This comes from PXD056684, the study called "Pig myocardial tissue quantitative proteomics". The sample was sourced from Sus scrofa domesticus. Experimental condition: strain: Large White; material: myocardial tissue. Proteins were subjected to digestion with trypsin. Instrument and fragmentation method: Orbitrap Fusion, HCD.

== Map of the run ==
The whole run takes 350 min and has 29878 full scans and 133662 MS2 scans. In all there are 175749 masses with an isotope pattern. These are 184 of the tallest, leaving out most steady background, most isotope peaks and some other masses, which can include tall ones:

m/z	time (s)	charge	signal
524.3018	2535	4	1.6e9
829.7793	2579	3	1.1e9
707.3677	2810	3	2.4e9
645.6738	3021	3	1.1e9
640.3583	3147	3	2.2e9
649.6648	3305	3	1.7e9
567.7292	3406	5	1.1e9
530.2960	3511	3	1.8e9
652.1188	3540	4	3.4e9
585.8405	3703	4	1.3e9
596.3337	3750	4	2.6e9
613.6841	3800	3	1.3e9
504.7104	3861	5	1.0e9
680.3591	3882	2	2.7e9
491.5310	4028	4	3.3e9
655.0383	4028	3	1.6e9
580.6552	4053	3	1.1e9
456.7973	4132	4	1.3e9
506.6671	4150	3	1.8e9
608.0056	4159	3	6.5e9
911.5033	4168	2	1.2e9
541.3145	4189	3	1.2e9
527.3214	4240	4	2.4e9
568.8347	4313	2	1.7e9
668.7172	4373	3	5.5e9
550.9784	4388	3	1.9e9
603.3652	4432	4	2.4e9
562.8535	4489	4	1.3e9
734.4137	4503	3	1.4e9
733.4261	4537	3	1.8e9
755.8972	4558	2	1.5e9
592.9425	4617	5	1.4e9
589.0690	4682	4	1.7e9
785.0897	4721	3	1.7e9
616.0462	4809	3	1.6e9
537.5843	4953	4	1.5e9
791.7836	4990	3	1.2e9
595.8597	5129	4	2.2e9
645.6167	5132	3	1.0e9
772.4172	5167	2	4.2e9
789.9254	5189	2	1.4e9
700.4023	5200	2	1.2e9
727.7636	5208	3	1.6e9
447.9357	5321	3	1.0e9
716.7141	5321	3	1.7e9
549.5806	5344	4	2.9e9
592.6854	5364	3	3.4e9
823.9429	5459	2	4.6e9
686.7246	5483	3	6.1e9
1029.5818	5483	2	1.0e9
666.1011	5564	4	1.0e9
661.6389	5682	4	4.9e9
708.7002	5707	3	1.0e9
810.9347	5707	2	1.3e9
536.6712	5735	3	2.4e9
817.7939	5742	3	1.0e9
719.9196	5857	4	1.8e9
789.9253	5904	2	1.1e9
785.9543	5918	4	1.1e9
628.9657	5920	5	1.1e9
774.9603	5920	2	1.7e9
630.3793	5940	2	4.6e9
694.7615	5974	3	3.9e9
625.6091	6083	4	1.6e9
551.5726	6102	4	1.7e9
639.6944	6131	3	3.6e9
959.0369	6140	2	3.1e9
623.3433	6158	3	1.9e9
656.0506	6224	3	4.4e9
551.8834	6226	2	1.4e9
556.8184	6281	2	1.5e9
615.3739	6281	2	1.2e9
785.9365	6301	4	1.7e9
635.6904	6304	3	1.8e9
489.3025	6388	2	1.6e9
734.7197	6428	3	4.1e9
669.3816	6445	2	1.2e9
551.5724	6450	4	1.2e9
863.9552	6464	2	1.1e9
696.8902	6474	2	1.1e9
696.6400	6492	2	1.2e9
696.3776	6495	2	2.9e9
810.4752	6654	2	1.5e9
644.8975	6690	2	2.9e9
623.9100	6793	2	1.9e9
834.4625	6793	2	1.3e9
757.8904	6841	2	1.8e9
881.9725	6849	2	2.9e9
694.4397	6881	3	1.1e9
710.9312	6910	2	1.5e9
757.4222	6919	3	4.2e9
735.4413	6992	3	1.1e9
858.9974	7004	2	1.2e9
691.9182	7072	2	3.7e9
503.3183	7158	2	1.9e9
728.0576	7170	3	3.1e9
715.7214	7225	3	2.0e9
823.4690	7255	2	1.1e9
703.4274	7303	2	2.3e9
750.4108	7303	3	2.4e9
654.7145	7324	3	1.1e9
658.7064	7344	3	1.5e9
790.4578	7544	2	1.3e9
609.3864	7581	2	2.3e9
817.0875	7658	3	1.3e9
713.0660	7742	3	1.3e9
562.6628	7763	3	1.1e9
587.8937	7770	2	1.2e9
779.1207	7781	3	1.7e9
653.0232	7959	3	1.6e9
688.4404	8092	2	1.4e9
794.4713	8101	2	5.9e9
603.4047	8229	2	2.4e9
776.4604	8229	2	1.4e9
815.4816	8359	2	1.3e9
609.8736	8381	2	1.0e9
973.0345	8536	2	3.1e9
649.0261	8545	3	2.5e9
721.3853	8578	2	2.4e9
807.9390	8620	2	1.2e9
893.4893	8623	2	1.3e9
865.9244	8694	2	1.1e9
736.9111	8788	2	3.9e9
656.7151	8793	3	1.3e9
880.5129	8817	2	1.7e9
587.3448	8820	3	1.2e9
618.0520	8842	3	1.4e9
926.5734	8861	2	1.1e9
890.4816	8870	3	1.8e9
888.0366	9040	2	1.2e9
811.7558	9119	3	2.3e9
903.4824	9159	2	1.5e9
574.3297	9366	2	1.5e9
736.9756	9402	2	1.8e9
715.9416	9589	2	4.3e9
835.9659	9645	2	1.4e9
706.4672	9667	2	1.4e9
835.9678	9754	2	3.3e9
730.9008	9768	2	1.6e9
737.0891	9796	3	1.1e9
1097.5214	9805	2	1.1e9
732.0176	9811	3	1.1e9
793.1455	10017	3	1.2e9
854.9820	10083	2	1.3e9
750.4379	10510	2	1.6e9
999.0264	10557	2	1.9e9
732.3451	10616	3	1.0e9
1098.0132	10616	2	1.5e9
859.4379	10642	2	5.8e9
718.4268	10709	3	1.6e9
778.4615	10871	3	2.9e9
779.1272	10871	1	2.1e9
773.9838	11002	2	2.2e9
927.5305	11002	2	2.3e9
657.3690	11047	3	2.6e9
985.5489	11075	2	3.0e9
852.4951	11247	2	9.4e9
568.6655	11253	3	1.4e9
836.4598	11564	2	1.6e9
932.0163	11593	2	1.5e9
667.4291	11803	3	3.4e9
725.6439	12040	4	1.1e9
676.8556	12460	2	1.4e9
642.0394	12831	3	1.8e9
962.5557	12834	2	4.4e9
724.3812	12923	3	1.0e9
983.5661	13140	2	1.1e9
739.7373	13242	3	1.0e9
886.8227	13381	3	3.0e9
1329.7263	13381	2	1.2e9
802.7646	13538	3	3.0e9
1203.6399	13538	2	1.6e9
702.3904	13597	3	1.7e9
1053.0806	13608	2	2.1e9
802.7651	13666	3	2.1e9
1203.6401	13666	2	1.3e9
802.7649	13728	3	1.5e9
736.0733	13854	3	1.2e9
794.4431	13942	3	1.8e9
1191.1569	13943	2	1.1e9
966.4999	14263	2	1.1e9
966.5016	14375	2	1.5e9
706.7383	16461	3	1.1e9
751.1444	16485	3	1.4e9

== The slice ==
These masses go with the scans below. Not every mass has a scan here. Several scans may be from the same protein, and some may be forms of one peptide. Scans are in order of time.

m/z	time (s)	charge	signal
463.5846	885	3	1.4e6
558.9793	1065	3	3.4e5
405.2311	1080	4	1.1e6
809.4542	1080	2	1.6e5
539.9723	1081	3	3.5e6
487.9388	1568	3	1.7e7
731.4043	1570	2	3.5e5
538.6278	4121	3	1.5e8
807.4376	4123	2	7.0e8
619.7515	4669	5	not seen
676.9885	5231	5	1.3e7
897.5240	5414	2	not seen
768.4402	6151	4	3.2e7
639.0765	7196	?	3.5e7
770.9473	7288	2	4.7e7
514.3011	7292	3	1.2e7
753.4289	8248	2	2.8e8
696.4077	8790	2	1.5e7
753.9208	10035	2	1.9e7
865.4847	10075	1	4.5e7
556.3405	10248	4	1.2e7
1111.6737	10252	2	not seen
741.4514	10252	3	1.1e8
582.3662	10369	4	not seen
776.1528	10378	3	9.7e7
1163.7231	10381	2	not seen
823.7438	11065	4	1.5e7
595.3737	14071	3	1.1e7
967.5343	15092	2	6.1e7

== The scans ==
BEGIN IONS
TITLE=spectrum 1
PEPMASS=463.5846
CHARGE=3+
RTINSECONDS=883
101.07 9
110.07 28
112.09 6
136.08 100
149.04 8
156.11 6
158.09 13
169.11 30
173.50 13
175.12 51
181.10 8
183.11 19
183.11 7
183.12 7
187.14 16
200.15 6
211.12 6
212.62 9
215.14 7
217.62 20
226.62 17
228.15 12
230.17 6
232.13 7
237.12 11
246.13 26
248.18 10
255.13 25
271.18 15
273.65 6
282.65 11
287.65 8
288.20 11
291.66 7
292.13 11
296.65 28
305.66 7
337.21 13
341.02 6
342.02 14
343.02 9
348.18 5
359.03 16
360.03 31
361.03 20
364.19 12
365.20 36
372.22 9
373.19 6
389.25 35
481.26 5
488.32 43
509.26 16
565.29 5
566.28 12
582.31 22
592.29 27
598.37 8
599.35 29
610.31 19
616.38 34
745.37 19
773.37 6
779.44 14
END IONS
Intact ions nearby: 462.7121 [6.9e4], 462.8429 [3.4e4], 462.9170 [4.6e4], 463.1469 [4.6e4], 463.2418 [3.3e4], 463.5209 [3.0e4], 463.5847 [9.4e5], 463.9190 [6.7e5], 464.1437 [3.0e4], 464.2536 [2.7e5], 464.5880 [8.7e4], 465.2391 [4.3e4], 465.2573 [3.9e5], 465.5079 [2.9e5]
Fragment ions: 175.12 [y_1 +R]; 288.20 [y_2 +L]; 389.25 [y_3 +T]; 488.32 [y_4 +V]; 616.38 [y_5 +Q]; 779.44 [y_6 +Y]; 228.15 [b_2 +RA]; 365.20 [b_3 +H]; 183.11 [b_3 2+]; 226.62 [b_4 2+ +S]; 509.26 [b_5 +G]; 255.13 [b_5 2+]; 610.31 [b_6 +T]; 305.66 [b_6 2+]; 773.37 [b_7 +Y]; 158.09 [y_1-NH3]; 271.18 [y_2-NH3]; 372.22 [y_3-NH3]; 598.37 [y_5-H2O]; 599.35 [y_5-NH3]; 211.12 [b_2-NH3]; 348.18 [b_3-NH3]; 217.62 [b_4-H2O 2+]; 246.13 [b_5-H2O 2+]; 592.29 [b_6-H2O]; 296.65 [b_6-H2O 2+]; 200.15 [a_2]; 337.21 [a_3]; 481.26 [a_5]; 582.31 [a_6]; 745.37 [a_7]; 187.14 [int. TL-CO]; 215.14 [int. TL]; 292.13 [int. YQ]; 101.07 [Imm-Q]; 110.07 [Imm-H]; 112.09 [Imm-R-NH3]; 136.08 [Imm-Y]
Putative IDs:
1. RAHSGTYQVTLR, 99%

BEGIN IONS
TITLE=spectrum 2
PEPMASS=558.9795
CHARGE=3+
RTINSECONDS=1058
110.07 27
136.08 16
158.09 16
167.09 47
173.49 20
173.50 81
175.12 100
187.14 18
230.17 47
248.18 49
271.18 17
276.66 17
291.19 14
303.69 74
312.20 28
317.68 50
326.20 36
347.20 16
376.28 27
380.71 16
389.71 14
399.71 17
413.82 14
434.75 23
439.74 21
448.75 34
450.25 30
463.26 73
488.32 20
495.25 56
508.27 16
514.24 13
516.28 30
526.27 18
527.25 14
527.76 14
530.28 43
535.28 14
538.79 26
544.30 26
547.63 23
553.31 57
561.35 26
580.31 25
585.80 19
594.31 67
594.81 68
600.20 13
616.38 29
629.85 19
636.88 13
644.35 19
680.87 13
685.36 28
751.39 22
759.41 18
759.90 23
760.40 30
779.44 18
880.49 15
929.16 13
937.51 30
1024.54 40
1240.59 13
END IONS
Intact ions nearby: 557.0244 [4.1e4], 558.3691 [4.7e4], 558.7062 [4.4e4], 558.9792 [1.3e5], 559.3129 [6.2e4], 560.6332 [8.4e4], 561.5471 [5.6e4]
Against scan 1, the neutral mass is about 286.18 Da heavier. The peaks in common include that scan's y_1, y_4, y_5 and y_6. Moved by the same mass, divided by the ion's charge: scan 1's b_3 2+ to 326.20, b_6 2+ to 448.75.
Fragment ions: 175.12 [y_1 +R]; 488.32 [y_4 +VTL]; 616.38 [y_5 +Q]; 779.44 [y_6 +Y]; 880.49 [y_7 +T]; 937.51 [y_8 +G]; 1024.54 [y_9 +S]; 326.20 [b_3 2+ +[TMT6plex]-RAH[Carbamidomethyl]]; 448.75 [b_6 2+ +SGT]; 530.28 [b_7 2+ +Y]; 594.31 [b_8 2+ +Q]; 158.09 [y_1-NH3]; 271.18 [y_2-NH3]; 317.68 [b_3-NH3 2+]; 389.71 [b_5-NH3 2+]; 439.74 [b_6-H2O 2+]; 585.80 [b_8-NH3 2+]; 685.36 [b_10-H2O 2+]; 553.31 [precursor-NH3 3+]; 110.07 [Imm-H]; 136.08 [Imm-Y]; 230.17 [whole tag]; 594.81 [b_8 2+ iso1]
Putative IDs:
1. [TMT6plex]-RAH[Carbamidomethyl]SGTYQVTLR, 70%
2. none of these, 30%

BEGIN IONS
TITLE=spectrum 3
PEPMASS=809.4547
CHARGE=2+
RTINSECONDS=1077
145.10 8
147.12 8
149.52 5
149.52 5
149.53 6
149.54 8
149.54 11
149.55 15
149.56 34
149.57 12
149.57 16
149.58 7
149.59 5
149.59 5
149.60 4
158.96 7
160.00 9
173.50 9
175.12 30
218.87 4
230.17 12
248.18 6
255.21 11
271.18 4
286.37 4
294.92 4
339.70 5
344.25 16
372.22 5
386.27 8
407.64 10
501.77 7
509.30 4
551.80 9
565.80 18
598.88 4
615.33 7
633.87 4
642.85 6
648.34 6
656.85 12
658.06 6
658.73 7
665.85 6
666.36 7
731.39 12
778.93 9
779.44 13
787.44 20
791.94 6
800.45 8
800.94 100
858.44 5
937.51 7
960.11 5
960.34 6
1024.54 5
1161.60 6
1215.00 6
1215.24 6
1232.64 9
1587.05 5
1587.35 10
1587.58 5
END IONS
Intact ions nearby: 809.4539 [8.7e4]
Fragment ions: 175.12 [y_1 +R]; 779.44 [y_6]; 937.51 [y_8 +GT]; 1024.54 [y_9 +S]; 1161.60 [y_10 +H]; 1232.64 [y_11 +A]; 386.27 [b_1 +[TMT6plex]-R]; 501.77 [b_7 2+]; 565.80 [b_8 2+ +Q]; 615.33 [b_9 2+ +V]; 665.85 [b_10 2+ +T]; 271.18 [y_2-NH3]; 372.22 [y_3-NH3]; 656.85 [b_10-H2O 2+]; 800.45 [precursor-H2O 2+]; 800.94 [precursor-NH3 2+]; 230.17 [whole tag]; 666.36 [b_10 2+ iso1]
Putative IDs:
1. [TMT6plex]-RAHSGTYQVTLR, 99%

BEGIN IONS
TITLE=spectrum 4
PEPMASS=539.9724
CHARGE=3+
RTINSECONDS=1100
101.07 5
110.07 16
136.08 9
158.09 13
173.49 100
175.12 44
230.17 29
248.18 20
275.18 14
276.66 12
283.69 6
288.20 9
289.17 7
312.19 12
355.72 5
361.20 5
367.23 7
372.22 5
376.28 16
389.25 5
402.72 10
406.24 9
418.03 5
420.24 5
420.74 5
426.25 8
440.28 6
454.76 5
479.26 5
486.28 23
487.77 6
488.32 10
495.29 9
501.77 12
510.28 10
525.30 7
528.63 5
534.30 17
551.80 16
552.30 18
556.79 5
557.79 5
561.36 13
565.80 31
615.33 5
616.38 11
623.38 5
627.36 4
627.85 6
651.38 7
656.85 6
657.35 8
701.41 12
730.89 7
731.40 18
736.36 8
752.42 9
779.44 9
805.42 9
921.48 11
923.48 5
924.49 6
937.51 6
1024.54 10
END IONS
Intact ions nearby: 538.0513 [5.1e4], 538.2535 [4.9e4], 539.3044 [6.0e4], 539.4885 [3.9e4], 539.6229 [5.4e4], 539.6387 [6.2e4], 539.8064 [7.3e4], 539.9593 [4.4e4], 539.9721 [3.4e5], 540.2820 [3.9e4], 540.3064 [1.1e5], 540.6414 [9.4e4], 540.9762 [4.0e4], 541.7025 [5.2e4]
The same neutral mass as scan 3, at another charge and at about the same time. Shared peaks include that scan's b_7 2+, b_8 2+, b_9 2+, y_1, y_6, y_8 and y_9.
Fragment ions: 175.12 [y_1 +R]; 288.20 [y_2 +L]; 389.25 [y_3 +T]; 488.32 [y_4 +V]; 616.38 [y_5 +Q]; 779.44 [y_6 +Y]; 937.51 [y_8 +GT]; 1024.54 [y_9 +S]; 420.24 [b_6 2+]; 501.77 [b_7 2+ +Y]; 565.80 [b_8 2+ +Q]; 615.33 [b_9 2+ +V]; 158.09 [y_1-NH3]; 372.22 [y_3-NH3]; 440.28 [b_2-NH3]; 289.17 [b_3-NH3 2+]; 361.20 [b_5-NH3 2+]; 556.79 [b_8-H2O 2+]; 656.85 [b_10-H2O 2+]; 534.30 [precursor-NH3 3+]; 101.07 [Imm-Q]; 110.07 [Imm-H]; 136.08 [Imm-Y]; 230.17 [whole tag]; 420.74 [b_6 2+ iso1]; 657.35 [b_10-H2O 2+ iso1]
Putative IDs:
1. [TMT6plex]-RAHSGTYQVTLR, 99%

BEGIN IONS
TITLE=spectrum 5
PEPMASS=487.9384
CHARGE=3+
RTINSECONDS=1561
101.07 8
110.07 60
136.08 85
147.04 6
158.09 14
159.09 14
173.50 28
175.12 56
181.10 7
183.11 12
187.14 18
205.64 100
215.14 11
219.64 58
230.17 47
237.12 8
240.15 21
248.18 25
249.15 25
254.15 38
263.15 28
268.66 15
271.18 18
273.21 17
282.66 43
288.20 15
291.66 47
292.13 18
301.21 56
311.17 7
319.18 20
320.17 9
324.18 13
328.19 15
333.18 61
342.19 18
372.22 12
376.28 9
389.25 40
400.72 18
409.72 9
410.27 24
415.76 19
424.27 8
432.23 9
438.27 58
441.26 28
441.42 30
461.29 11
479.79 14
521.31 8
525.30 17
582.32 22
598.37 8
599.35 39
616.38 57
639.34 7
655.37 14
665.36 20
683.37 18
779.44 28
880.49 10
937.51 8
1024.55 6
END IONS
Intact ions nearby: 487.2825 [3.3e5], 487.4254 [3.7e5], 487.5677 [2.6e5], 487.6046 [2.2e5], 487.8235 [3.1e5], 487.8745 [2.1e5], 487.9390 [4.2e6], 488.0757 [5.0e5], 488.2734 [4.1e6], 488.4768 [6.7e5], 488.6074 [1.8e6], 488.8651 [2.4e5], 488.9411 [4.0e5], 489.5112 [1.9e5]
Relative to scan 1, this peptide measures about 73.06 Da heavier. Recurring here: scan 1's y_1, y_2, y_3, y_5 and y_6. Moved by the same mass, divided by the ion's charge: that scan's b_2 to 301.21 (b_1 here), b_3 to 438.27 (b_2 here), b_3 2+ to 219.64 (b_2 2+ here), b_4 2+ to 263.15 (b_3 2+ here), b_5 to 582.32 (b_4 here).
Fragment ions: 175.12 [y_1 +R]; 288.20 [y_2 +L]; 389.25 [y_3 +T]; 616.38 [y_5 +QV]; 779.44 [y_6 +Y]; 880.49 [y_7 +T]; 937.51 [y_8 +G]; 1024.55 [y_9 +S]; 301.21 [b_1 +[TMT6plex]-A]; 438.27 [b_2 +H]; 219.64 [b_2 2+]; 525.30 [b_3 +S]; 263.15 [b_3 2+]; 582.32 [b_4 +G]; 291.66 [b_4 2+]; 683.37 [b_5 +T]; 342.19 [b_5 2+]; 158.09 [y_1-NH3]; 271.18 [y_2-NH3]; 372.22 [y_3-NH3]; 598.37 [y_5-H2O]; 599.35 [y_5-NH3]; 432.23 [y_7-NH3 2+]; 254.15 [b_3-H2O 2+]; 282.66 [b_4-H2O 2+]; 665.36 [b_5-H2O]; 333.18 [b_5-H2O 2+]; 273.21 [a_1]; 410.27 [a_2]; 655.37 [a_5]; 187.14 [int. TL-CO]; 215.14 [int. TL]; 292.13 [int. YQ]; 101.07 [Imm-Q]; 110.07 [Imm-H]; 136.08 [Imm-Y]; 230.17 [whole tag]
Putative IDs:
1. [TMT6plex]-AHSGTYQVTLR, 99%

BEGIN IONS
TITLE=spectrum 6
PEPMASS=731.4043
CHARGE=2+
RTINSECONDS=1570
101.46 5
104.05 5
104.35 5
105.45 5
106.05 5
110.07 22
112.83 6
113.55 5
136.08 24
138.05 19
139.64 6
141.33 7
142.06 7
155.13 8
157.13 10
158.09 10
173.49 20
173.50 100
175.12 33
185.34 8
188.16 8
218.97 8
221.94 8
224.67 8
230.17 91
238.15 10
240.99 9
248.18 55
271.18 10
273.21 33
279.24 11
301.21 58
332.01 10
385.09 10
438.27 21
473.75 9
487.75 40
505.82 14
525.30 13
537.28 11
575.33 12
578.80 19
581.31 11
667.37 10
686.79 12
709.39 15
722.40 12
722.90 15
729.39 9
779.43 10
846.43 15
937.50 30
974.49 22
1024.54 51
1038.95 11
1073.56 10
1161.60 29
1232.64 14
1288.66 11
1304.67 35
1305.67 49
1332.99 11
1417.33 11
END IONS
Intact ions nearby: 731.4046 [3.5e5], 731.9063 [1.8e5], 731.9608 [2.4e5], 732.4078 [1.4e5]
Same neutral mass as scan 5, in a different charge state and at about the same time. Recurring here: that scan's b_1, b_2, b_3, y_1, y_6, y_8 and y_9.
Fragment ions: 175.12 [y_1 +R]; 779.43 [y_6]; 937.50 [y_8 +GT]; 1024.54 [y_9 +S]; 1161.60 [y_10 +H]; 581.31 [y_10 2+]; 301.21 [b_1 +[TMT6plex]-A]; 438.27 [b_2 +H]; 525.30 [b_3 +S]; 846.43 [b_6 +GTY]; 974.49 [b_7 +Q]; 487.75 [b_7 2+]; 1073.56 [b_8 +V]; 537.28 [b_8 2+]; 158.09 [y_1-NH3]; 271.18 [y_2-NH3]; 578.80 [b_9-H2O 2+]; 273.21 [a_1]; 722.40 [precursor-H2O 2+]; 110.07 [Imm-H]; 136.08 [Imm-Y]; 230.17 [whole tag]; 722.90 [precursor-H2O 2+ iso1]
Putative IDs:
1. [TMT6plex]-AHSGTYQVTLR, 99%

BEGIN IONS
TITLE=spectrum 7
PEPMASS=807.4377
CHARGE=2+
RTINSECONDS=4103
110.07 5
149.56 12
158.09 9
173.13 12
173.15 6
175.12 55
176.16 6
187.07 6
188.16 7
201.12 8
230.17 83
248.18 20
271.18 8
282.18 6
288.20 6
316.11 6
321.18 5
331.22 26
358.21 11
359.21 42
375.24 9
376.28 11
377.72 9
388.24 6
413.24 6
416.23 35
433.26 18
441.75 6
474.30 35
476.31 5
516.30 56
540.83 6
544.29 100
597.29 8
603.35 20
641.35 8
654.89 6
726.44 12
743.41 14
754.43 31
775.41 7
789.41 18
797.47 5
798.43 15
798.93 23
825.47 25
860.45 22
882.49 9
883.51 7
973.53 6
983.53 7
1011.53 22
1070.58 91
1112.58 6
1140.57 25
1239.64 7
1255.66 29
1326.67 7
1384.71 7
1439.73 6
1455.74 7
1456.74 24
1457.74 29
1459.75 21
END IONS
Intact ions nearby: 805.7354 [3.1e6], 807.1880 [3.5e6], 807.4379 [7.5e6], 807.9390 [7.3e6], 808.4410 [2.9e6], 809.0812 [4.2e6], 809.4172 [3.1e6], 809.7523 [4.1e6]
Fragment ions: 175.12 [y_1 +R]; 288.20 [y_2 +I]; 375.24 [y_3 +S]; 474.30 [y_4 +V]; 603.35 [y_5 +E]; 789.41 [y_7 +GE]; 860.45 [y_8 +A]; 973.53 [y_9 +L]; 1070.58 [y_10 +P]; 1255.66 [y_12 +GQ]; 359.21 [b_1 +[TMT6plex]-E]; 416.23 [b_2 +G]; 544.29 [b_3 +Q]; 641.35 [b_4 +P]; 754.43 [b_5 +L]; 825.47 [b_6 +A]; 882.49 [b_7 +G]; 1011.53 [b_8 +E]; 1140.57 [b_9 +E]; 1239.64 [b_10 +V]; 1326.67 [b_11 +S]; 158.09 [y_1-NH3]; 271.18 [y_2-NH3]; 358.21 [y_3-NH3]; 331.22 [a_1]; 388.24 [a_2]; 516.30 [a_3]; 726.44 [a_5]; 797.47 [a_6]; 983.53 [a_8]; 1112.58 [a_9]; 798.43 [precursor-H2O 2+]; 798.93 [precursor-NH3 2+]; 173.13 [int. SI-CO]; 187.07 [int. GE]; 201.12 [int. SI]; 282.18 [int. PLA]; 316.11 [int. GEE]; 597.29 [int. PLAGEE]; 230.17 [whole tag]
Putative IDs:
1. [TMT6plex]-EGQPLAGEEVSIR, 99%

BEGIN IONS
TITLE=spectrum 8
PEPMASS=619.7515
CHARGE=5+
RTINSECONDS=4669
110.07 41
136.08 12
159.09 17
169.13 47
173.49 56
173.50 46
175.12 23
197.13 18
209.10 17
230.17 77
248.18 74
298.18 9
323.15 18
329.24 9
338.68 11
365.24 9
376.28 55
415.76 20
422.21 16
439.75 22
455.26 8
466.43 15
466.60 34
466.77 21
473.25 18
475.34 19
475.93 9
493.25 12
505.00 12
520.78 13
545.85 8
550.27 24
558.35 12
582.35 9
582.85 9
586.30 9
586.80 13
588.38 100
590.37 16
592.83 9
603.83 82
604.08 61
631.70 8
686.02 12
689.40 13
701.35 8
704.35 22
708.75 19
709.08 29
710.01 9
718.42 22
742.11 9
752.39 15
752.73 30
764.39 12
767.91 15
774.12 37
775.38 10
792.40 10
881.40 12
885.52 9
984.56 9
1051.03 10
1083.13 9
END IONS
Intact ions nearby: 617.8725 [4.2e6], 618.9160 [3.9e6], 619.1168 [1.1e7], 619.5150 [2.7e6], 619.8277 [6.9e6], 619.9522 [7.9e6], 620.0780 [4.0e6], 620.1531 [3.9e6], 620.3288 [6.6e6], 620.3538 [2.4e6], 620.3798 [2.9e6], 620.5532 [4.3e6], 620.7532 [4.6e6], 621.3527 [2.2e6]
Fragment ions: 175.12 [y_1 +R]; 718.42 [y_12 2+]; 708.75 [y_16 3+]; 774.12 [y_18 3+ +PV]; 209.10 [b_2 +AH]; 323.15 [b_3 +N]; 422.21 [b_4 +V]; 493.25 [b_5 +A]; 550.27 [b_6 +G]; 704.35 [b_8 +PG]; 775.38 [b_9 +A]; 110.07 [Imm-H]; 230.17 [whole tag]; 709.08 [y_16 3+ iso1]
Putative IDs:
1. AHNVAGPGAPVTTK[TMT6plex]EPVTVQEILQRPR, 90%

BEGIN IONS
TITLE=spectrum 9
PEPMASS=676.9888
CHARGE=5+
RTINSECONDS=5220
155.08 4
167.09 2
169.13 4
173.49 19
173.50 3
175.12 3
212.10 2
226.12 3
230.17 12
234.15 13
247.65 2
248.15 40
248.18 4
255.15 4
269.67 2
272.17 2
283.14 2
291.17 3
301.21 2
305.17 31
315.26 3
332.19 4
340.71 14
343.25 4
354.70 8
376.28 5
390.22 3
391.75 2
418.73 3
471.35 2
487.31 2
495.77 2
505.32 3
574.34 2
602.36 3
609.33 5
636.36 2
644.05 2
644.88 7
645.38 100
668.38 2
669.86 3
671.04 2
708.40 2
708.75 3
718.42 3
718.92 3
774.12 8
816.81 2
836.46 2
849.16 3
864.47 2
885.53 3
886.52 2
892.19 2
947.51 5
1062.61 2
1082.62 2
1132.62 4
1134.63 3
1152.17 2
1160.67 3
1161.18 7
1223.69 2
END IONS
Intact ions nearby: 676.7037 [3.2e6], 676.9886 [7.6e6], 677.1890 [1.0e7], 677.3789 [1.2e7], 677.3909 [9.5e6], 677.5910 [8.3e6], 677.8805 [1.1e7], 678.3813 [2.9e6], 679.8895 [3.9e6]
Relative to scan 8, the neutral mass is about 286.19 Da heavier. The peaks in common include that scan's y_1, y_12 2+, y_16 3+ and y_18 3+. Shifted by that mass: scan 8's b_3 to 609.33, b_4 to 708.40, b_6 to 836.46.
Fragment ions: 175.12 [y_1 +R]; 272.17 [y_2 +P]; 391.75 [y_6 2+]; 718.42 [y_12 2+]; 1062.61 [y_16 2+]; 708.75 [y_16 3+]; 1160.67 [y_18 2+ +PV]; 774.12 [y_18 3+]; 816.81 [y_20 3+ +GA]; 849.16 [y_21 3+ +P]; 301.21 [b_1 +[TMT6plex]-A]; 248.15 [b_2 2+ +H[Carbamidomethyl]]; 609.33 [b_3 +N]; 305.17 [b_3 2+]; 708.40 [b_4 +V]; 354.70 [b_4 2+]; 390.22 [b_5 2+ +A]; 836.46 [b_6 +G]; 418.73 [b_6 2+]; 495.77 [b_8 2+ +PG]; 255.15 [y_2-NH3]; 1152.17 [y_18-NH3 2+]; 212.10 [int. GPG]; 226.12 [int. AGP]; 283.14 [int. AGPG]; 885.53 [int. PVTTK[TMT6plex]E]; 230.17 [whole tag]; 718.92 [y_12 2+ iso1]; 1161.18 [y_18 2+ iso1]
Putative IDs:
1. [TMT6plex]-AH[Carbamidomethyl]NVAGPGAPVTTK[TMT6plex]EPVTVQEILQRPR, 90%

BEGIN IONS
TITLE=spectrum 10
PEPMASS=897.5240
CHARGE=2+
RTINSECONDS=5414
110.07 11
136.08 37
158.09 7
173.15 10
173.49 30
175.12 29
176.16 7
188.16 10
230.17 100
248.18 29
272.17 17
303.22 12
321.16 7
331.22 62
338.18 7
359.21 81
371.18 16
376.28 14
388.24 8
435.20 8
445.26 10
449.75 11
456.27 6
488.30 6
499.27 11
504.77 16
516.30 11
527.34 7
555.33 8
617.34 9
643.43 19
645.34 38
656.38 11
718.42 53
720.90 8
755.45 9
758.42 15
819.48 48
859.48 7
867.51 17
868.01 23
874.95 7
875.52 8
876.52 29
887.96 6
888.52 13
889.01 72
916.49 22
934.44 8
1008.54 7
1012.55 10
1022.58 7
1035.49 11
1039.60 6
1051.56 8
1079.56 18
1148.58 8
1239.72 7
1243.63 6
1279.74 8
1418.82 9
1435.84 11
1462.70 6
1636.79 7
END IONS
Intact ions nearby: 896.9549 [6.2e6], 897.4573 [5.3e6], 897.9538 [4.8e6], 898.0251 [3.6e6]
Relative to scan 9, the neutral mass is about 1586.87 Da lighter. Recurring here: that scan's y_1, y_2 and y_12 2+.
Fragment ions: 175.12 [y_1 +R]; 272.17 [y_2 +P]; 1039.60 [y_8]; 1239.72 [y_10 +TV]; 1435.84 [y_12 +PV]; 718.42 [y_12 2+]; 359.21 [b_1 +[TMT6plex]-E]; 456.27 [b_2 +P]; 555.33 [b_3 +V]; 656.38 [b_4 +T]; 755.45 [b_5 +V]; 1012.55 [b_7 +QE]; 158.09 [y_1-NH3]; 1022.58 [y_8-NH3]; 1418.82 [y_12-NH3]; 331.22 [a_1]; 527.34 [a_3]; 888.52 [precursor-H2O 2+]; 889.01 [precursor-NH3 2+]; 230.17 [whole tag]
Putative IDs:
1. [TMT6plex]-EPVTVQEILQRPR, 99%
Another precursor seems to contribute: [TMT6plex]-TGGAEITGYYVNYR [z=2] - 338.18 [y_2]; 388.24 [b_2]; 445.26 [b_3]; 516.30 [b_4]; 645.34 [b_5]; 758.42 [b_6]; 859.48 [b_7]; 916.49 [b_8]; 934.44 [y_7]; 1035.49 [y_8]; 1079.56 [b_9]; 1148.58 [y_9]; 1462.70 [y_13]

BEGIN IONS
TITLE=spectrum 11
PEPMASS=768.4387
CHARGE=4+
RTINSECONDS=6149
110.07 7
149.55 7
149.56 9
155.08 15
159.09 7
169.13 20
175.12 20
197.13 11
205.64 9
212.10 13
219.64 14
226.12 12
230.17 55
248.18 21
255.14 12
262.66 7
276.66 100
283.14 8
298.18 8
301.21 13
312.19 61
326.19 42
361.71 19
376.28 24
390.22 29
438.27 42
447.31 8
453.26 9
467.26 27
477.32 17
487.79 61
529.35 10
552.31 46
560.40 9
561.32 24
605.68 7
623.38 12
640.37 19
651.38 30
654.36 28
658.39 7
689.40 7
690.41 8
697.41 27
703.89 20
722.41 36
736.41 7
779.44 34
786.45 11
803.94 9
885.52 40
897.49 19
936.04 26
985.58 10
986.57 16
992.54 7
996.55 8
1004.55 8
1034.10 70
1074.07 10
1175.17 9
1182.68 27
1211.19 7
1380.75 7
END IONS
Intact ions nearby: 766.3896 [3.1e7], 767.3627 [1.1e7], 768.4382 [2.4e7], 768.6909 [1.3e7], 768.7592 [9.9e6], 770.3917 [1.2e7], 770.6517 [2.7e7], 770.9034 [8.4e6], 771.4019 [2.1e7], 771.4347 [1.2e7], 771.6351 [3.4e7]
Fragment ions: 175.12 [y_1 +R]; 529.35 [y_4 +ILQ]; 658.39 [y_5 +E]; 786.45 [y_6 +Q]; 885.52 [y_7 +V]; 986.57 [y_8 +T]; 1182.68 [y_10 +PV]; 936.04 [y_14 2+]; 985.58 [y_15 2+ +V]; 1034.10 [y_16 2+ +P]; 1175.17 [y_20 2+]; 301.21 [b_1 +[TMT6plex]-A]; 438.27 [b_2 +H]; 219.64 [b_2 2+]; 552.31 [b_3 +N]; 276.66 [b_3 2+]; 651.38 [b_4 +V]; 326.19 [b_4 2+]; 722.41 [b_5 +A]; 361.71 [b_5 2+]; 779.44 [b_6 +G]; 390.22 [b_6 2+]; 467.26 [b_8 2+ +PG]; 1004.55 [b_9 +A]; 623.38 [a_4]; 155.08 [int. GP]; 169.13 [int. PV-CO]; 197.13 [int. PV]; 212.10 [int. GPG]; 226.12 [int. AGP]; 283.14 [int. AGPG]; 298.18 [int. PVT]; 689.40 [int. TTK[TMT6plex]E]; 110.07 [Imm-H]; 230.17 [whole tag]
Putative IDs:
1. [TMT6plex]-AHNVAGPGAPVTTK[TMT6plex]EPVTVQEILQR, 99%

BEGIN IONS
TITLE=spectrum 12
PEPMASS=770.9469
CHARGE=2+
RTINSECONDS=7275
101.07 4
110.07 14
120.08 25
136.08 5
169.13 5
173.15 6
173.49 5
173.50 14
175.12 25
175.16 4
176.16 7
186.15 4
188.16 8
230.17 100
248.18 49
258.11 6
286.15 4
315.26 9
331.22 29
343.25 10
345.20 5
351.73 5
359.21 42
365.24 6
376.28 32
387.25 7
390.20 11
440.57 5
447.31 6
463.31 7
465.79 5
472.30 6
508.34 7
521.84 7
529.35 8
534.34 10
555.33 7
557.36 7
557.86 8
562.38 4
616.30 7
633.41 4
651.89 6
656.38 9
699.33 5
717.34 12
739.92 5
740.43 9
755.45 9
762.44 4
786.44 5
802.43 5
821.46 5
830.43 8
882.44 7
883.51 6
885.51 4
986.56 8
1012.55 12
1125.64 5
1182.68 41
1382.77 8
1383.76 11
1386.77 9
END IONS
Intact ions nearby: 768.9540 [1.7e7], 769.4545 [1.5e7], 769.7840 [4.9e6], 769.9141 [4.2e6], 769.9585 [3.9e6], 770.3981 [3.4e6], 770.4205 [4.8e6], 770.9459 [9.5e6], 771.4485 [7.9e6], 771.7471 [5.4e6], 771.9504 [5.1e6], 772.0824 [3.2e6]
Relative to scan 10, the neutral mass is about 253.15 Da lighter. The peaks in common include that scan's b_1, b_3, b_4, b_5, b_7 and y_1. Shifted by that mass: scan 10's y_8 to 786.44 (y_6 here), y_10 to 986.56 (y_8 here), y_12 to 1182.68 (y_10 here).
Fragment ions: 175.12 [y_1 +R]; 529.35 [y_4 +ILQ]; 786.44 [y_6 +QE]; 885.51 [y_7 +V]; 986.56 [y_8 +T]; 1182.68 [y_10 +PV]; 359.21 [b_1 +[TMT6plex]-E]; 555.33 [b_3 +PV]; 656.38 [b_4 +T]; 755.45 [b_5 +V]; 883.51 [b_6 +Q]; 1012.55 [b_7 +E]; 1125.64 [b_8 +I]; 286.15 [y_2-NH3]; 331.22 [a_1]; 762.44 [precursor-NH3 2+]; 101.07 [Imm-Q]; 230.17 [whole tag]
Putative IDs:
1. [TMT6plex]-EPVTVQEILQR, 99%

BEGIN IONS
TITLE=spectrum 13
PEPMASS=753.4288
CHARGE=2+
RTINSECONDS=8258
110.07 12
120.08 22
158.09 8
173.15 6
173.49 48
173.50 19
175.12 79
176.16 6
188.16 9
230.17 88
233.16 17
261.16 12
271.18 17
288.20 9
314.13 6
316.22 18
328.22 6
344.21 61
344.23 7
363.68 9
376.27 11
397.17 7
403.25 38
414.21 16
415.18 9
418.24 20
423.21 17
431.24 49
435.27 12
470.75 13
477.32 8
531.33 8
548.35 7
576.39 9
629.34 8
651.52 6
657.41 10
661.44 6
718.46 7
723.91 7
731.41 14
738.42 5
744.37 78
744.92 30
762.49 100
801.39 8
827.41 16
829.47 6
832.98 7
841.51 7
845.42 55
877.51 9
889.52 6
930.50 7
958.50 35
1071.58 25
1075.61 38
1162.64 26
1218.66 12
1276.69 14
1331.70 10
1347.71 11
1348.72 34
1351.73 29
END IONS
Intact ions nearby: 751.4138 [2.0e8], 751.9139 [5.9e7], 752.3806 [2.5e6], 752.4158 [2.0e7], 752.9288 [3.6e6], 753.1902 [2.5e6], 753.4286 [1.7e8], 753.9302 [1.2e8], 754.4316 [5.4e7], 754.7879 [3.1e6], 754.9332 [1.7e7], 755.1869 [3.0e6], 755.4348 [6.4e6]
Fragment ions: 175.12 [y_1 +R]; 288.20 [y_2 +I]; 435.27 [y_3 +F]; 548.35 [y_4 +L]; 661.44 [y_5 +I]; 762.49 [y_6 +T]; 877.51 [y_7 +D]; 1075.61 [y_9 +PT]; 1162.64 [y_10 +S]; 344.21 [b_1 +[TMT6plex]-N]; 431.24 [b_2 +S]; 629.34 [b_4 +PT]; 744.37 [b_5 +D]; 845.42 [b_6 +T]; 958.50 [b_7 +I]; 1071.58 [b_8 +L]; 1218.66 [b_9 +F]; 158.09 [y_1-NH3]; 271.18 [y_2-NH3]; 418.24 [y_3-NH3]; 531.33 [y_4-NH3]; 827.41 [b_6-H2O]; 316.22 [a_1]; 403.25 [a_2]; 930.50 [a_7]; 744.92 [precursor-NH3 2+]; 233.16 [int. LF-CO]; 261.16 [int. LF]; 314.13 [int. PTD]; 328.22 [int. TIL]; 415.18 [int. PTDT]; 120.08 [Imm-F]; 230.17 [whole tag]
Putative IDs:
1. [TMT6plex]-NSPTDTILFIR, 99%

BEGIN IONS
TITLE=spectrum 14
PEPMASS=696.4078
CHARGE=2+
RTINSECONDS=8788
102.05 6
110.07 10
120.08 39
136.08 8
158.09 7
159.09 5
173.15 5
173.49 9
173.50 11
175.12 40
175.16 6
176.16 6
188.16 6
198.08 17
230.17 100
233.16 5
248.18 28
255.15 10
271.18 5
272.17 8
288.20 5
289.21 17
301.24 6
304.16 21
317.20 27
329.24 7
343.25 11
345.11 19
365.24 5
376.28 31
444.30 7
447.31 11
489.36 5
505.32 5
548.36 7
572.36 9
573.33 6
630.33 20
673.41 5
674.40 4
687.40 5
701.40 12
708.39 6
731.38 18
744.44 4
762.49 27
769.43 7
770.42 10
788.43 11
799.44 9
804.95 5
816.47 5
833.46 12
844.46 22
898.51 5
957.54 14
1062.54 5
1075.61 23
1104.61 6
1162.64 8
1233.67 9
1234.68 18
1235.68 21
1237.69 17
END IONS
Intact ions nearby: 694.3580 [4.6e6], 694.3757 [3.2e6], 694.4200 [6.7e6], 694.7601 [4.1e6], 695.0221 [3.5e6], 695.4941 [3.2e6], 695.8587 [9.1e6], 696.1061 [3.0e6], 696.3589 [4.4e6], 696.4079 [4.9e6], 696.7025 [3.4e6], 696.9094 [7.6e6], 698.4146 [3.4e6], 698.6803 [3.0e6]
Relative to scan 13, the neutral mass is about 114.04 Da lighter. Shared peaks include scan 13's y_1, y_2, y_4, y_6 and y_9. Shifted by that mass: that scan's b_2 to 317.20 (b_1 here), b_5 to 630.33 (b_4 here), b_6 to 731.38 (b_5 here), b_7 to 844.46 (b_6 here), b_8 to 957.54 (b_7 here).
Fragment ions: 175.12 [y_1 +R]; 288.20 [y_2 +I]; 548.36 [y_4 +LF]; 762.49 [y_6 +TI]; 1075.61 [y_9 +PTD]; 317.20 [b_1 +[TMT6plex]-S]; 630.33 [b_4 +PTD]; 731.38 [b_5 +T]; 844.46 [b_6 +I]; 957.54 [b_7 +L]; 1104.61 [b_8 +F]; 158.09 [y_1-NH3]; 271.18 [y_2-NH3]; 289.21 [a_1]; 816.47 [a_6]; 687.40 [precursor-H2O 2+]; 120.08 [Imm-F]; 230.17 [whole tag]
Putative IDs:
1. [TMT6plex]-SPTDTILFIR, 99%

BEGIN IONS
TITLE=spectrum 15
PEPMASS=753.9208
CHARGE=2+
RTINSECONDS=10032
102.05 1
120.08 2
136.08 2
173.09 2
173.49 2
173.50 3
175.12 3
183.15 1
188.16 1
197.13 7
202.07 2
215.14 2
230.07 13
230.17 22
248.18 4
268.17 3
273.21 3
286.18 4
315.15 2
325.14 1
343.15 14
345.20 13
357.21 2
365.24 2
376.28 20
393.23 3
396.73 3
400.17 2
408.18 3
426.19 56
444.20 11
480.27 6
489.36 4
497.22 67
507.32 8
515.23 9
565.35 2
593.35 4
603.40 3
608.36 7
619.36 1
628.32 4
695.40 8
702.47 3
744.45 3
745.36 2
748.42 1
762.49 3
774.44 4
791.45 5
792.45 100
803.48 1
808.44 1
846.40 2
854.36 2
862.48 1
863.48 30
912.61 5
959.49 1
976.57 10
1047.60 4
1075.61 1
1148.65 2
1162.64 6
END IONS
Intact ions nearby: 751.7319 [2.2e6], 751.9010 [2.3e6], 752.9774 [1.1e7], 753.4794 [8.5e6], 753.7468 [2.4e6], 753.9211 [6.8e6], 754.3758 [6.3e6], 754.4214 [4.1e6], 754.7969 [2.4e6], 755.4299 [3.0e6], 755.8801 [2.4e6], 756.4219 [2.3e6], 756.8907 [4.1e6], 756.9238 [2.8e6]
Relative to scan 13, this peptide measures about 0.98 Da heavier. The peaks in common include scan 13's y_1, y_6, y_9 and y_10. Shifted by that mass: that scan's b_1 to 345.20, b_5 to 745.36, b_6 to 846.40, b_7 to 959.49.
Fragment ions: 175.12 [y_1 +R]; 762.49 [y_6]; 1075.61 [y_9 +PTD]; 1162.64 [y_10 +S]; 345.20 [b_1 +[TMT6plex]-N[Deamidated]]; 745.36 [b_5]; 846.40 [b_6 +T]; 959.49 [b_7 +I]; 120.08 [Imm-F]; 230.17 [whole tag]
Putative IDs:
1. [TMT6plex]-N[Deamidated]SPTDTILFIR, 75%
2. none of these, 25%

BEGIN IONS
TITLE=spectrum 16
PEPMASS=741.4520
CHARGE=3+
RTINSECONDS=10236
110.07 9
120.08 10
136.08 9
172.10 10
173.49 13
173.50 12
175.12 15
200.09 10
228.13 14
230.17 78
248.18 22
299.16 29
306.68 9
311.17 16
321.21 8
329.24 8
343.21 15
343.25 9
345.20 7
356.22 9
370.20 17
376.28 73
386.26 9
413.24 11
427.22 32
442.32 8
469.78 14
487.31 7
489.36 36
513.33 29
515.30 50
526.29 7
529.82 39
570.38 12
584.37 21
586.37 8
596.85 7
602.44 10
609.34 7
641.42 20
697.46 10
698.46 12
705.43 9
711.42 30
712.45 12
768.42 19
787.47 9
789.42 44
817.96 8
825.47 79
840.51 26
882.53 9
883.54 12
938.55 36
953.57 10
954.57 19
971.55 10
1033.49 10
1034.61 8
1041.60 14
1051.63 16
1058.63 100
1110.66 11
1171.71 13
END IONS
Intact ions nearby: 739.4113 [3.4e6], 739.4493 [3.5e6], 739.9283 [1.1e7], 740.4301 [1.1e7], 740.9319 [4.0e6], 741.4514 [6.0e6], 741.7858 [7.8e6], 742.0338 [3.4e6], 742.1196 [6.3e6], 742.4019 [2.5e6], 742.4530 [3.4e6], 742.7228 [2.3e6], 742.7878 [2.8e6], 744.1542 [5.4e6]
Fragment ions: 175.12 [y_1 +R]; 1058.63 [y_7]; 529.82 [y_7 2+]; 1171.71 [y_8 +I]; 329.24 [b_1 +[TMT6plex]-V]; 386.26 [b_2 +G]; 515.30 [b_3 +E]; 711.42 [b_5 +PV]; 825.47 [b_6 +N]; 938.55 [b_7 +L]; 1051.63 [b_8 +L]; 1041.60 [y_7-NH3]; 1034.61 [b_8-NH3]; 487.31 [a_3]; 311.17 [int. PVN]; 787.47 [int. PFQGK[TMT6plex]]; 120.08 [Imm-F]; 230.17 [whole tag]
Putative IDs:
1. [TMT6plex]-VGEPVNLLIPFQGK[TMT6plex]PR, 99%

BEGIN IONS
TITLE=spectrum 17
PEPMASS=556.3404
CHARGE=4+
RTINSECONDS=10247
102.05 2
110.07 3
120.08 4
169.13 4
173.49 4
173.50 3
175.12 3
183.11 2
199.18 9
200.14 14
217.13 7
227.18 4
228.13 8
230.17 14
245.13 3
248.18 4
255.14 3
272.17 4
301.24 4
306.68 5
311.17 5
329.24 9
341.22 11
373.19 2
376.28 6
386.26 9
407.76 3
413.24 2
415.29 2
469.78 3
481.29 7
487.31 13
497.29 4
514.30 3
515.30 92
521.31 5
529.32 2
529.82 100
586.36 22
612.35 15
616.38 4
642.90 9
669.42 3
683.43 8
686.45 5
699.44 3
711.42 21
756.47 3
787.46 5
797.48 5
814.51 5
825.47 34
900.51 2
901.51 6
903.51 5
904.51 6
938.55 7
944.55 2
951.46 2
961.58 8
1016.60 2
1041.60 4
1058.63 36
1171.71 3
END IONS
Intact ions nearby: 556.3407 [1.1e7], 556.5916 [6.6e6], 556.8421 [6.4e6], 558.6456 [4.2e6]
Same neutral mass as scan 16, at another charge and at about the same time. The peaks in common include that scan's b_3, b_5, b_6, b_7, y_1, y_7, y_7 2+ and y_8.
Fragment ions: 175.12 [y_1 +R]; 272.17 [y_2 +P]; 686.45 [y_4 +GK[TMT6plex]]; 814.51 [y_5 +Q]; 407.76 [y_5 2+]; 961.58 [y_6 +F]; 481.29 [y_6 2+]; 1058.63 [y_7 +P]; 529.82 [y_7 2+]; 1171.71 [y_8 +I]; 586.36 [y_8 2+]; 642.90 [y_9 2+ +L]; 699.44 [y_10 2+ +L]; 756.47 [y_11 2+ +N]; 329.24 [b_1 +[TMT6plex]-V]; 386.26 [b_2 +G]; 515.30 [b_3 +E]; 612.35 [b_4 +P]; 711.42 [b_5 +V]; 825.47 [b_6 +N]; 938.55 [b_7 +L]; 255.14 [y_2-NH3]; 669.42 [y_4-NH3]; 797.48 [y_5-NH3]; 944.55 [y_6-NH3]; 1041.60 [y_7-NH3]; 521.31 [y_7-NH3 2+]; 497.29 [b_3-H2O]; 301.24 [a_1]; 487.31 [a_3]; 683.43 [a_5]; 199.18 [int. LL-CO]; 200.14 [int. NL-CO]; 217.13 [int. PF-CO]; 227.18 [int. LL]; 228.13 [int. NL]; 245.13 [int. PF]; 311.17 [int. PVN]; 341.22 [int. NLL]; 373.19 [int. PFQ]; 415.29 [int. GK[TMT6plex]]; 787.46 [int. PFQGK[TMT6plex]]; 102.05 [Imm-E]; 120.08 [Imm-F]; 230.17 [whole tag]
Putative IDs:
1. [TMT6plex]-VGEPVNLLIPFQGK[TMT6plex]PR, 99%

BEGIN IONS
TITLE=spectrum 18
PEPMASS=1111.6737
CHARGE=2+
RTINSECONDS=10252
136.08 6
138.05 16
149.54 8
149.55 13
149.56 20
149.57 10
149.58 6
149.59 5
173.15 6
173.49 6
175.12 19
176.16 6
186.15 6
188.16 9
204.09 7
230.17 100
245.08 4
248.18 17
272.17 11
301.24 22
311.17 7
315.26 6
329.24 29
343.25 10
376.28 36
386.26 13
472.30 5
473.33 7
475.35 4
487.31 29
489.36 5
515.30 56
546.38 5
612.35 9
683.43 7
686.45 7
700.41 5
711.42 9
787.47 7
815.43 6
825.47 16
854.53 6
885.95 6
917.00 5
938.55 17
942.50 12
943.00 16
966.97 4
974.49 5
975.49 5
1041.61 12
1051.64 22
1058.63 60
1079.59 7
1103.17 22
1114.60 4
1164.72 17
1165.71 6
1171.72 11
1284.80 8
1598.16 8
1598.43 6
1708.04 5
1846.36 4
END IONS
Same neutral mass as scan 17, at another charge and at about the same time. Recurring here: scan 17's b_5, b_6, b_7, y_1, y_2, y_4, y_7 and y_8.
Fragment ions: 175.12 [y_1 +R]; 272.17 [y_2 +P]; 686.45 [y_4 +GK[TMT6plex]]; 1058.63 [y_7 +PFQ]; 1171.72 [y_8 +I]; 1284.80 [y_9 +L]; 1708.04 [y_13]; 854.53 [y_13 2+]; 329.24 [b_1 +[TMT6plex]-V]; 386.26 [b_2 +G]; 515.30 [b_3 +E]; 612.35 [b_4 +P]; 711.42 [b_5 +V]; 825.47 [b_6 +N]; 938.55 [b_7 +L]; 1051.64 [b_8 +L]; 1164.72 [b_9 +I]; 1041.61 [y_7-NH3]; 301.24 [a_1]; 487.31 [a_3]; 683.43 [a_5]; 1103.17 [precursor-NH3 2+]; 311.17 [int. PVN]; 787.47 [int. PFQGK[TMT6plex]]; 230.17 [whole tag]
Putative IDs:
1. [TMT6plex]-VGEPVNLLIPFQGK[TMT6plex]PR, 99%

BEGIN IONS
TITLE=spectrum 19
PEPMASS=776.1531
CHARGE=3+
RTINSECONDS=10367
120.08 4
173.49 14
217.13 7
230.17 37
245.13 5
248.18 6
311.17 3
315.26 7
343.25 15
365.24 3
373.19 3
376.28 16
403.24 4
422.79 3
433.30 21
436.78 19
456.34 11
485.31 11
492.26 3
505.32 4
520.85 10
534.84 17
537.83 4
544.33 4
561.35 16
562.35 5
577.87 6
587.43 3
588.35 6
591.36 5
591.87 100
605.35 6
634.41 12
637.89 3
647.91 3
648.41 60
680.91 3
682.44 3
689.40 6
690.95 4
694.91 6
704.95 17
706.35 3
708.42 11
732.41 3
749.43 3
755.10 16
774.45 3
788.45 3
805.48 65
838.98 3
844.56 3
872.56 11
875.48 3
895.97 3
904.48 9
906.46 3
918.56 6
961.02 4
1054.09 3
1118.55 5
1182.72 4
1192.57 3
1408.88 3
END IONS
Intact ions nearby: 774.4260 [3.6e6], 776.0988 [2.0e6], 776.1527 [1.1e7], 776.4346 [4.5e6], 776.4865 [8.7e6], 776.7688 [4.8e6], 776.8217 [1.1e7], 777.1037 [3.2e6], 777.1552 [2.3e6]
Fragment ions: 376.28 [y_1 +K[TMT6plex]]; 433.30 [y_2 +G]; 561.35 [y_3 +Q]; 708.42 [y_4 +F]; 805.48 [y_5 +P]; 403.24 [y_5 2+]; 918.56 [y_6 +I]; 587.43 [b_1 +[TMT6plex]-K[TMT6plex]]; 872.56 [b_4 +VGE]; 436.78 [b_4 2+]; 485.31 [b_5 2+ +P]; 534.84 [b_6 2+ +V]; 1182.72 [b_7 +N]; 591.87 [b_7 2+]; 648.41 [b_8 2+ +L]; 1408.88 [b_9 +L]; 704.95 [b_9 2+]; 544.33 [y_3-NH3]; 788.45 [y_5-NH3]; 844.56 [a_4]; 217.13 [int. PF-CO]; 245.13 [int. PF]; 311.17 [int. PVN]; 373.19 [int. PFQ]; 120.08 [Imm-F]; 230.17 [whole tag]
Putative IDs:
1. [TMT6plex]-K[TMT6plex]VGEPVNLLIPFQGK[TMT6plex], 99%

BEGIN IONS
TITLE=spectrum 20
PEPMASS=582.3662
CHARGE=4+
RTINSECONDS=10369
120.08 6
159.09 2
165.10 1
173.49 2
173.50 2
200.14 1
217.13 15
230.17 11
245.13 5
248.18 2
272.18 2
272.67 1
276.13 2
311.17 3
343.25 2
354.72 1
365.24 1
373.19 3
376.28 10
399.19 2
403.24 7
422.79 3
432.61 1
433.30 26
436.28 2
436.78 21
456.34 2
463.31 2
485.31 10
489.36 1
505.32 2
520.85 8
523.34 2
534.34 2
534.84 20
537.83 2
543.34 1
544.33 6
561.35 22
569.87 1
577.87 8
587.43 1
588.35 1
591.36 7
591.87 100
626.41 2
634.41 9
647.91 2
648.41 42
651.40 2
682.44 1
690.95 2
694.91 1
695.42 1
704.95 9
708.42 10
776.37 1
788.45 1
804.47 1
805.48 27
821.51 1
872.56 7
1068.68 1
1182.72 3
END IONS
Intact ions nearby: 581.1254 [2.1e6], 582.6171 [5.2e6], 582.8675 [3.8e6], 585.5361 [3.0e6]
Same neutral mass as scan 19, at another charge and at about the same time. Shared peaks include that scan's b_8 2+, b_9 2+, y_1, y_2, y_3, y_4, y_5 and y_5 2+.
Fragment ions: 376.28 [y_1 +K[TMT6plex]]; 433.30 [y_2 +G]; 561.35 [y_3 +Q]; 708.42 [y_4 +F]; 354.72 [y_4 2+]; 805.48 [y_5 +P]; 403.24 [y_5 2+]; 587.43 [b_1 +[TMT6plex]-K[TMT6plex]]; 872.56 [b_4 +VGE]; 436.78 [b_4 2+]; 485.31 [b_5 2+ +P]; 1068.68 [b_6 +V]; 534.84 [b_6 2+]; 1182.72 [b_7 +N]; 591.87 [b_7 2+]; 648.41 [b_8 2+ +L]; 704.95 [b_9 2+ +L]; 543.34 [y_3-H2O]; 544.33 [y_3-NH3]; 272.67 [y_3-NH3 2+]; 788.45 [y_5-NH3]; 577.87 [precursor-H2O 4+]; 217.13 [int. PF-CO]; 245.13 [int. PF]; 276.13 [int. FQ]; 311.17 [int. PVN]; 373.19 [int. PFQ]; 120.08 [Imm-F]; 230.17 [whole tag]
Putative IDs:
1. [TMT6plex]-K[TMT6plex]VGEPVNLLIPFQGK[TMT6plex], 99%

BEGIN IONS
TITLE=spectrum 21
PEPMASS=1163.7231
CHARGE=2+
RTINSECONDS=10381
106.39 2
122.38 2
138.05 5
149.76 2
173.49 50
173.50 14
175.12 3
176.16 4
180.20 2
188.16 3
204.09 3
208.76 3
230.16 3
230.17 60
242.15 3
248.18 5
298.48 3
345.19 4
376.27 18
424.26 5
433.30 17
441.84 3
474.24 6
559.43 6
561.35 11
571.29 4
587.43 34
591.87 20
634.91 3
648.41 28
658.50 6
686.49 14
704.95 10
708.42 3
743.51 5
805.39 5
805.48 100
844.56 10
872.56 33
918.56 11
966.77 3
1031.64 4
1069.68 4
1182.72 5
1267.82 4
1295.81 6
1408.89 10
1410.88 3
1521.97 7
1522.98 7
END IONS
The same neutral mass as scan 20, at another charge and at about the same time. Recurring here: scan 20's b_7 2+, b_8 2+, b_9 2+, y_1, y_2, y_3, y_4 and y_5.
Fragment ions: 376.27 [y_1 +K[TMT6plex]]; 433.30 [y_2 +G]; 561.35 [y_3 +Q]; 708.42 [y_4 +F]; 805.48 [y_5 +P]; 918.56 [y_6 +I]; 1031.64 [y_7 +L]; 587.43 [b_1 +[TMT6plex]-K[TMT6plex]]; 686.49 [b_2 +V]; 743.51 [b_3 +G]; 872.56 [b_4 +E]; 1182.72 [b_7 +PVN]; 591.87 [b_7 2+]; 1295.81 [b_8 +L]; 648.41 [b_8 2+]; 1408.89 [b_9 +L]; 704.95 [b_9 2+]; 1521.97 [b_10 +I]; 559.43 [a_1]; 658.50 [a_2]; 844.56 [a_4]; 424.26 [int. PVNL]; 230.17 [whole tag]; 1522.98 [b_10 iso1]
Putative IDs:
1. [TMT6plex]-K[TMT6plex]VGEPVNLLIPFQGK[TMT6plex], 99%

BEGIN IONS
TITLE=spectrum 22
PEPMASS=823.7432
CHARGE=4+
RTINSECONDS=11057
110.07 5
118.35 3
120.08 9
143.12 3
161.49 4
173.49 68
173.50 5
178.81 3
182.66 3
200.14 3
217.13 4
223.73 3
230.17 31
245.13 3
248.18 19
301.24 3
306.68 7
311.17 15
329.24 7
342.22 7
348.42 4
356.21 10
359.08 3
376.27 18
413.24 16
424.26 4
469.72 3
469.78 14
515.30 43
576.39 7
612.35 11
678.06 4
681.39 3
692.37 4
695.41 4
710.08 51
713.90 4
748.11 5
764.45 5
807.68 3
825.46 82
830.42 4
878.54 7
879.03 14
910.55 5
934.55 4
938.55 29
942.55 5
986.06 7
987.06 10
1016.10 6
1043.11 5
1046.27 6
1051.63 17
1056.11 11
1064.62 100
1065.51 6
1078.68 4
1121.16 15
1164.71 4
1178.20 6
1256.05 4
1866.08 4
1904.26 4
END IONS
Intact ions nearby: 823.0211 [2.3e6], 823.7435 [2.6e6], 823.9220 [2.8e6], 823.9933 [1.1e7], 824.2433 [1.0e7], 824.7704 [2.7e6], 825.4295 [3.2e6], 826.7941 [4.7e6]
Against scan 16, the neutral mass is about 1069.61 Da heavier. Recurring here: that scan's b_1, b_3, b_6, b_7 and b_8. Shifted by that mass, divided by the ion's charge: scan 16's y_7 2+ to 1064.62 (y_14 2+ here).
Fragment ions: 376.27 [y_1 +K[TMT6plex]]; 764.45 [y_4 +TWT]; 878.54 [y_11 2+]; 942.55 [y_12 2+ +Q]; 1016.10 [y_13 2+ +F]; 1064.62 [y_14 2+ +P]; 710.08 [y_14 3+]; 1121.16 [y_15 2+ +I]; 329.24 [b_1 +[TMT6plex]-V]; 515.30 [b_3 +GE]; 612.35 [b_4 +P]; 825.46 [b_6 +VN]; 938.55 [b_7 +L]; 1051.63 [b_8 +L]; 1164.71 [b_9 +I]; 1056.11 [y_14-NH3 2+]; 301.24 [a_1]; 910.55 [a_7]; 217.13 [int. PF-CO]; 245.13 [int. PF]; 311.17 [int. PVN]; 424.26 [int. PVNL]; 120.08 [Imm-F]; 230.17 [whole tag]; 879.03 [y_11 2+ iso1]
Putative IDs:
1. [TMT6plex]-VGEPVNLLIPFQGK[TMT6plex]PRPQVTWTK[TMT6plex], 99%

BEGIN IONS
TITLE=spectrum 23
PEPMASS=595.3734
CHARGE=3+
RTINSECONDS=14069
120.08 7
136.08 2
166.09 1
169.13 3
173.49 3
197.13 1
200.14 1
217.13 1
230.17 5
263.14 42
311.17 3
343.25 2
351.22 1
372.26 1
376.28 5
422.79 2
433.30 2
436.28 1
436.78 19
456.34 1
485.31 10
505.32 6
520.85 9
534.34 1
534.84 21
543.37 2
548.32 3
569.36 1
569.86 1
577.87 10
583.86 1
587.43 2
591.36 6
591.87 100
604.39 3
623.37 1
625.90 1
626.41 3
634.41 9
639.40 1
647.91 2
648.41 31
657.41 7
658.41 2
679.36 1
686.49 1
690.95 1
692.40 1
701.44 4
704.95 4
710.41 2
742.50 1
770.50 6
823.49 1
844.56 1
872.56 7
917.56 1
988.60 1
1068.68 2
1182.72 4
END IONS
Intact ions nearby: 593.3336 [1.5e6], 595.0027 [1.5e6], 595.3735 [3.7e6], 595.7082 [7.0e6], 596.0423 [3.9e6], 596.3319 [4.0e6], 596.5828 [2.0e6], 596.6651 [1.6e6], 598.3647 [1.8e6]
Relative to scan 21, this peptide measures about 542.33 Da lighter. Recurring here: that scan's b_1, b_2, b_4, b_7, b_7 2+, b_8 2+ and b_9 2+. Shifted by that mass: that scan's y_4 to 166.09 (y_1 here), y_5 to 263.14 (y_2 here).
Fragment ions: 166.09 [y_1 +F]; 263.14 [y_2 +P]; 587.43 [b_1 +[TMT6plex]-K[TMT6plex]]; 686.49 [b_2 +V]; 372.26 [b_3 2+ +G]; 872.56 [b_4 +E]; 436.78 [b_4 2+]; 485.31 [b_5 2+ +P]; 1068.68 [b_6 +V]; 534.84 [b_6 2+]; 1182.72 [b_7 +N]; 591.87 [b_7 2+]; 648.41 [b_8 2+ +L]; 704.95 [b_9 2+ +L]; 639.40 [b_8-H2O 2+]; 844.56 [a_4]; 169.13 [int. PV-CO]; 197.13 [int. PV]; 311.17 [int. PVN]; 120.08 [Imm-F]; 230.17 [whole tag]
Putative IDs:
1. [TMT6plex]-K[TMT6plex]VGEPVNLLIPF, 99%

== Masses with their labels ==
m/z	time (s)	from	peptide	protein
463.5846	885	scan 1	RAHSGTYQVTLR	Myosin-binding protein C, cardiac-type (A0A8D0S2S8)
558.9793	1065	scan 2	[TMT6plex]-RAH[Carbamidomethyl]SGTYQVTLR (uncertain)	Myosin-binding protein C, cardiac-type (A0A8D0S2S8), if the peptide is right
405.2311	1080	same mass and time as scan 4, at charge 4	[TMT6plex]-RAHSGTYQVTLR	Myosin-binding protein C, cardiac-type (A0A8D0S2S8)
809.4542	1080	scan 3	[TMT6plex]-RAHSGTYQVTLR	Myosin-binding protein C, cardiac-type (A0A8D0S2S8)
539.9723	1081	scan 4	[TMT6plex]-RAHSGTYQVTLR	Myosin-binding protein C, cardiac-type (A0A8D0S2S8)
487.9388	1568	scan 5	[TMT6plex]-AHSGTYQVTLR	Myosin-binding protein C, cardiac-type (A0A8D0S2S8)
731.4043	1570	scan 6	[TMT6plex]-AHSGTYQVTLR	Myosin-binding protein C, cardiac-type (A0A8D0S2S8)
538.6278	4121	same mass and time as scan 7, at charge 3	[TMT6plex]-EGQPLAGEEVSIR	Myosin-binding protein C, cardiac-type (A0A8D0S2S8)
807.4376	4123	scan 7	[TMT6plex]-EGQPLAGEEVSIR	Myosin-binding protein C, cardiac-type (A0A8D0S2S8)
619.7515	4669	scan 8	AHNVAGPGAPVTTK[TMT6plex]EPVTVQEILQRPR	Myosin-binding protein C, cardiac-type (A0A8D0S2S8)
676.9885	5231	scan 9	[TMT6plex]-AH[Carbamidomethyl]NVAGPGAPVTTK[TMT6plex]EPVTVQEILQRPR	Myosin-binding protein C, cardiac-type (A0A8D0S2S8)
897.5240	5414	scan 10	[TMT6plex]-EPVTVQEILQRPR	Myosin-binding protein C, cardiac-type (A0A8D0S2S8)
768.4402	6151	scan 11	[TMT6plex]-AHNVAGPGAPVTTK[TMT6plex]EPVTVQEILQR	Myosin-binding protein C, cardiac-type (A0A8D0S2S8)
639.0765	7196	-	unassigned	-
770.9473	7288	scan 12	[TMT6plex]-EPVTVQEILQR	Myosin-binding protein C, cardiac-type (A0A8D0S2S8)
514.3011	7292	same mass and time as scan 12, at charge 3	[TMT6plex]-EPVTVQEILQR	Myosin-binding protein C, cardiac-type (A0A8D0S2S8)
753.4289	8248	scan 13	[TMT6plex]-NSPTDTILFIR	Myosin-binding protein C, cardiac-type (A0A8D0S2S8)
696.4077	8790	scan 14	[TMT6plex]-SPTDTILFIR	Myosin-binding protein C, cardiac-type (A0A8D0S2S8)
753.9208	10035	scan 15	[TMT6plex]-N[Deamidated]SPTDTILFIR (uncertain)	Myosin-binding protein C, cardiac-type (A0A8D0S2S8), if the peptide is right
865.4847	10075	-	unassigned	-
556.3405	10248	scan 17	[TMT6plex]-VGEPVNLLIPFQGK[TMT6plex]PR	Myosin-binding protein C, cardiac-type (A0A8D0S2S8)
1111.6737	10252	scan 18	[TMT6plex]-VGEPVNLLIPFQGK[TMT6plex]PR	Myosin-binding protein C, cardiac-type (A0A8D0S2S8)
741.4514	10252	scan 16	[TMT6plex]-VGEPVNLLIPFQGK[TMT6plex]PR	Myosin-binding protein C, cardiac-type (A0A8D0S2S8)
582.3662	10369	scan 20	[TMT6plex]-K[TMT6plex]VGEPVNLLIPFQGK[TMT6plex]	Myosin-binding protein C, cardiac-type (A0A8D0S2S8)
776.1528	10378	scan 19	[TMT6plex]-K[TMT6plex]VGEPVNLLIPFQGK[TMT6plex]	Myosin-binding protein C, cardiac-type (A0A8D0S2S8)
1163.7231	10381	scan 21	[TMT6plex]-K[TMT6plex]VGEPVNLLIPFQGK[TMT6plex]	Myosin-binding protein C, cardiac-type (A0A8D0S2S8)
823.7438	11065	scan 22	[TMT6plex]-VGEPVNLLIPFQGK[TMT6plex]PRPQVTWTK[TMT6plex]	Myosin-binding protein C, cardiac-type (A0A8D0S2S8)
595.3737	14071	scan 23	[TMT6plex]-K[TMT6plex]VGEPVNLLIPF	Myosin-binding protein C, cardiac-type (A0A8D0S2S8)
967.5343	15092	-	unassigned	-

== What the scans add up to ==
- Scans 1, 3, 4, 5, 6, 7, 8, 9, 10, 11, 12, 13, 14, 16, 17, 18, 19, 20, 21, 22 and 23: 13 peptides of Myosin-binding protein C, cardiac-type (A0A8D0S2S8). These scans cover residues 946-972, 986-1033 and 1037-1048 of its 1274 residues. Scans 2 and 15 may belong here too.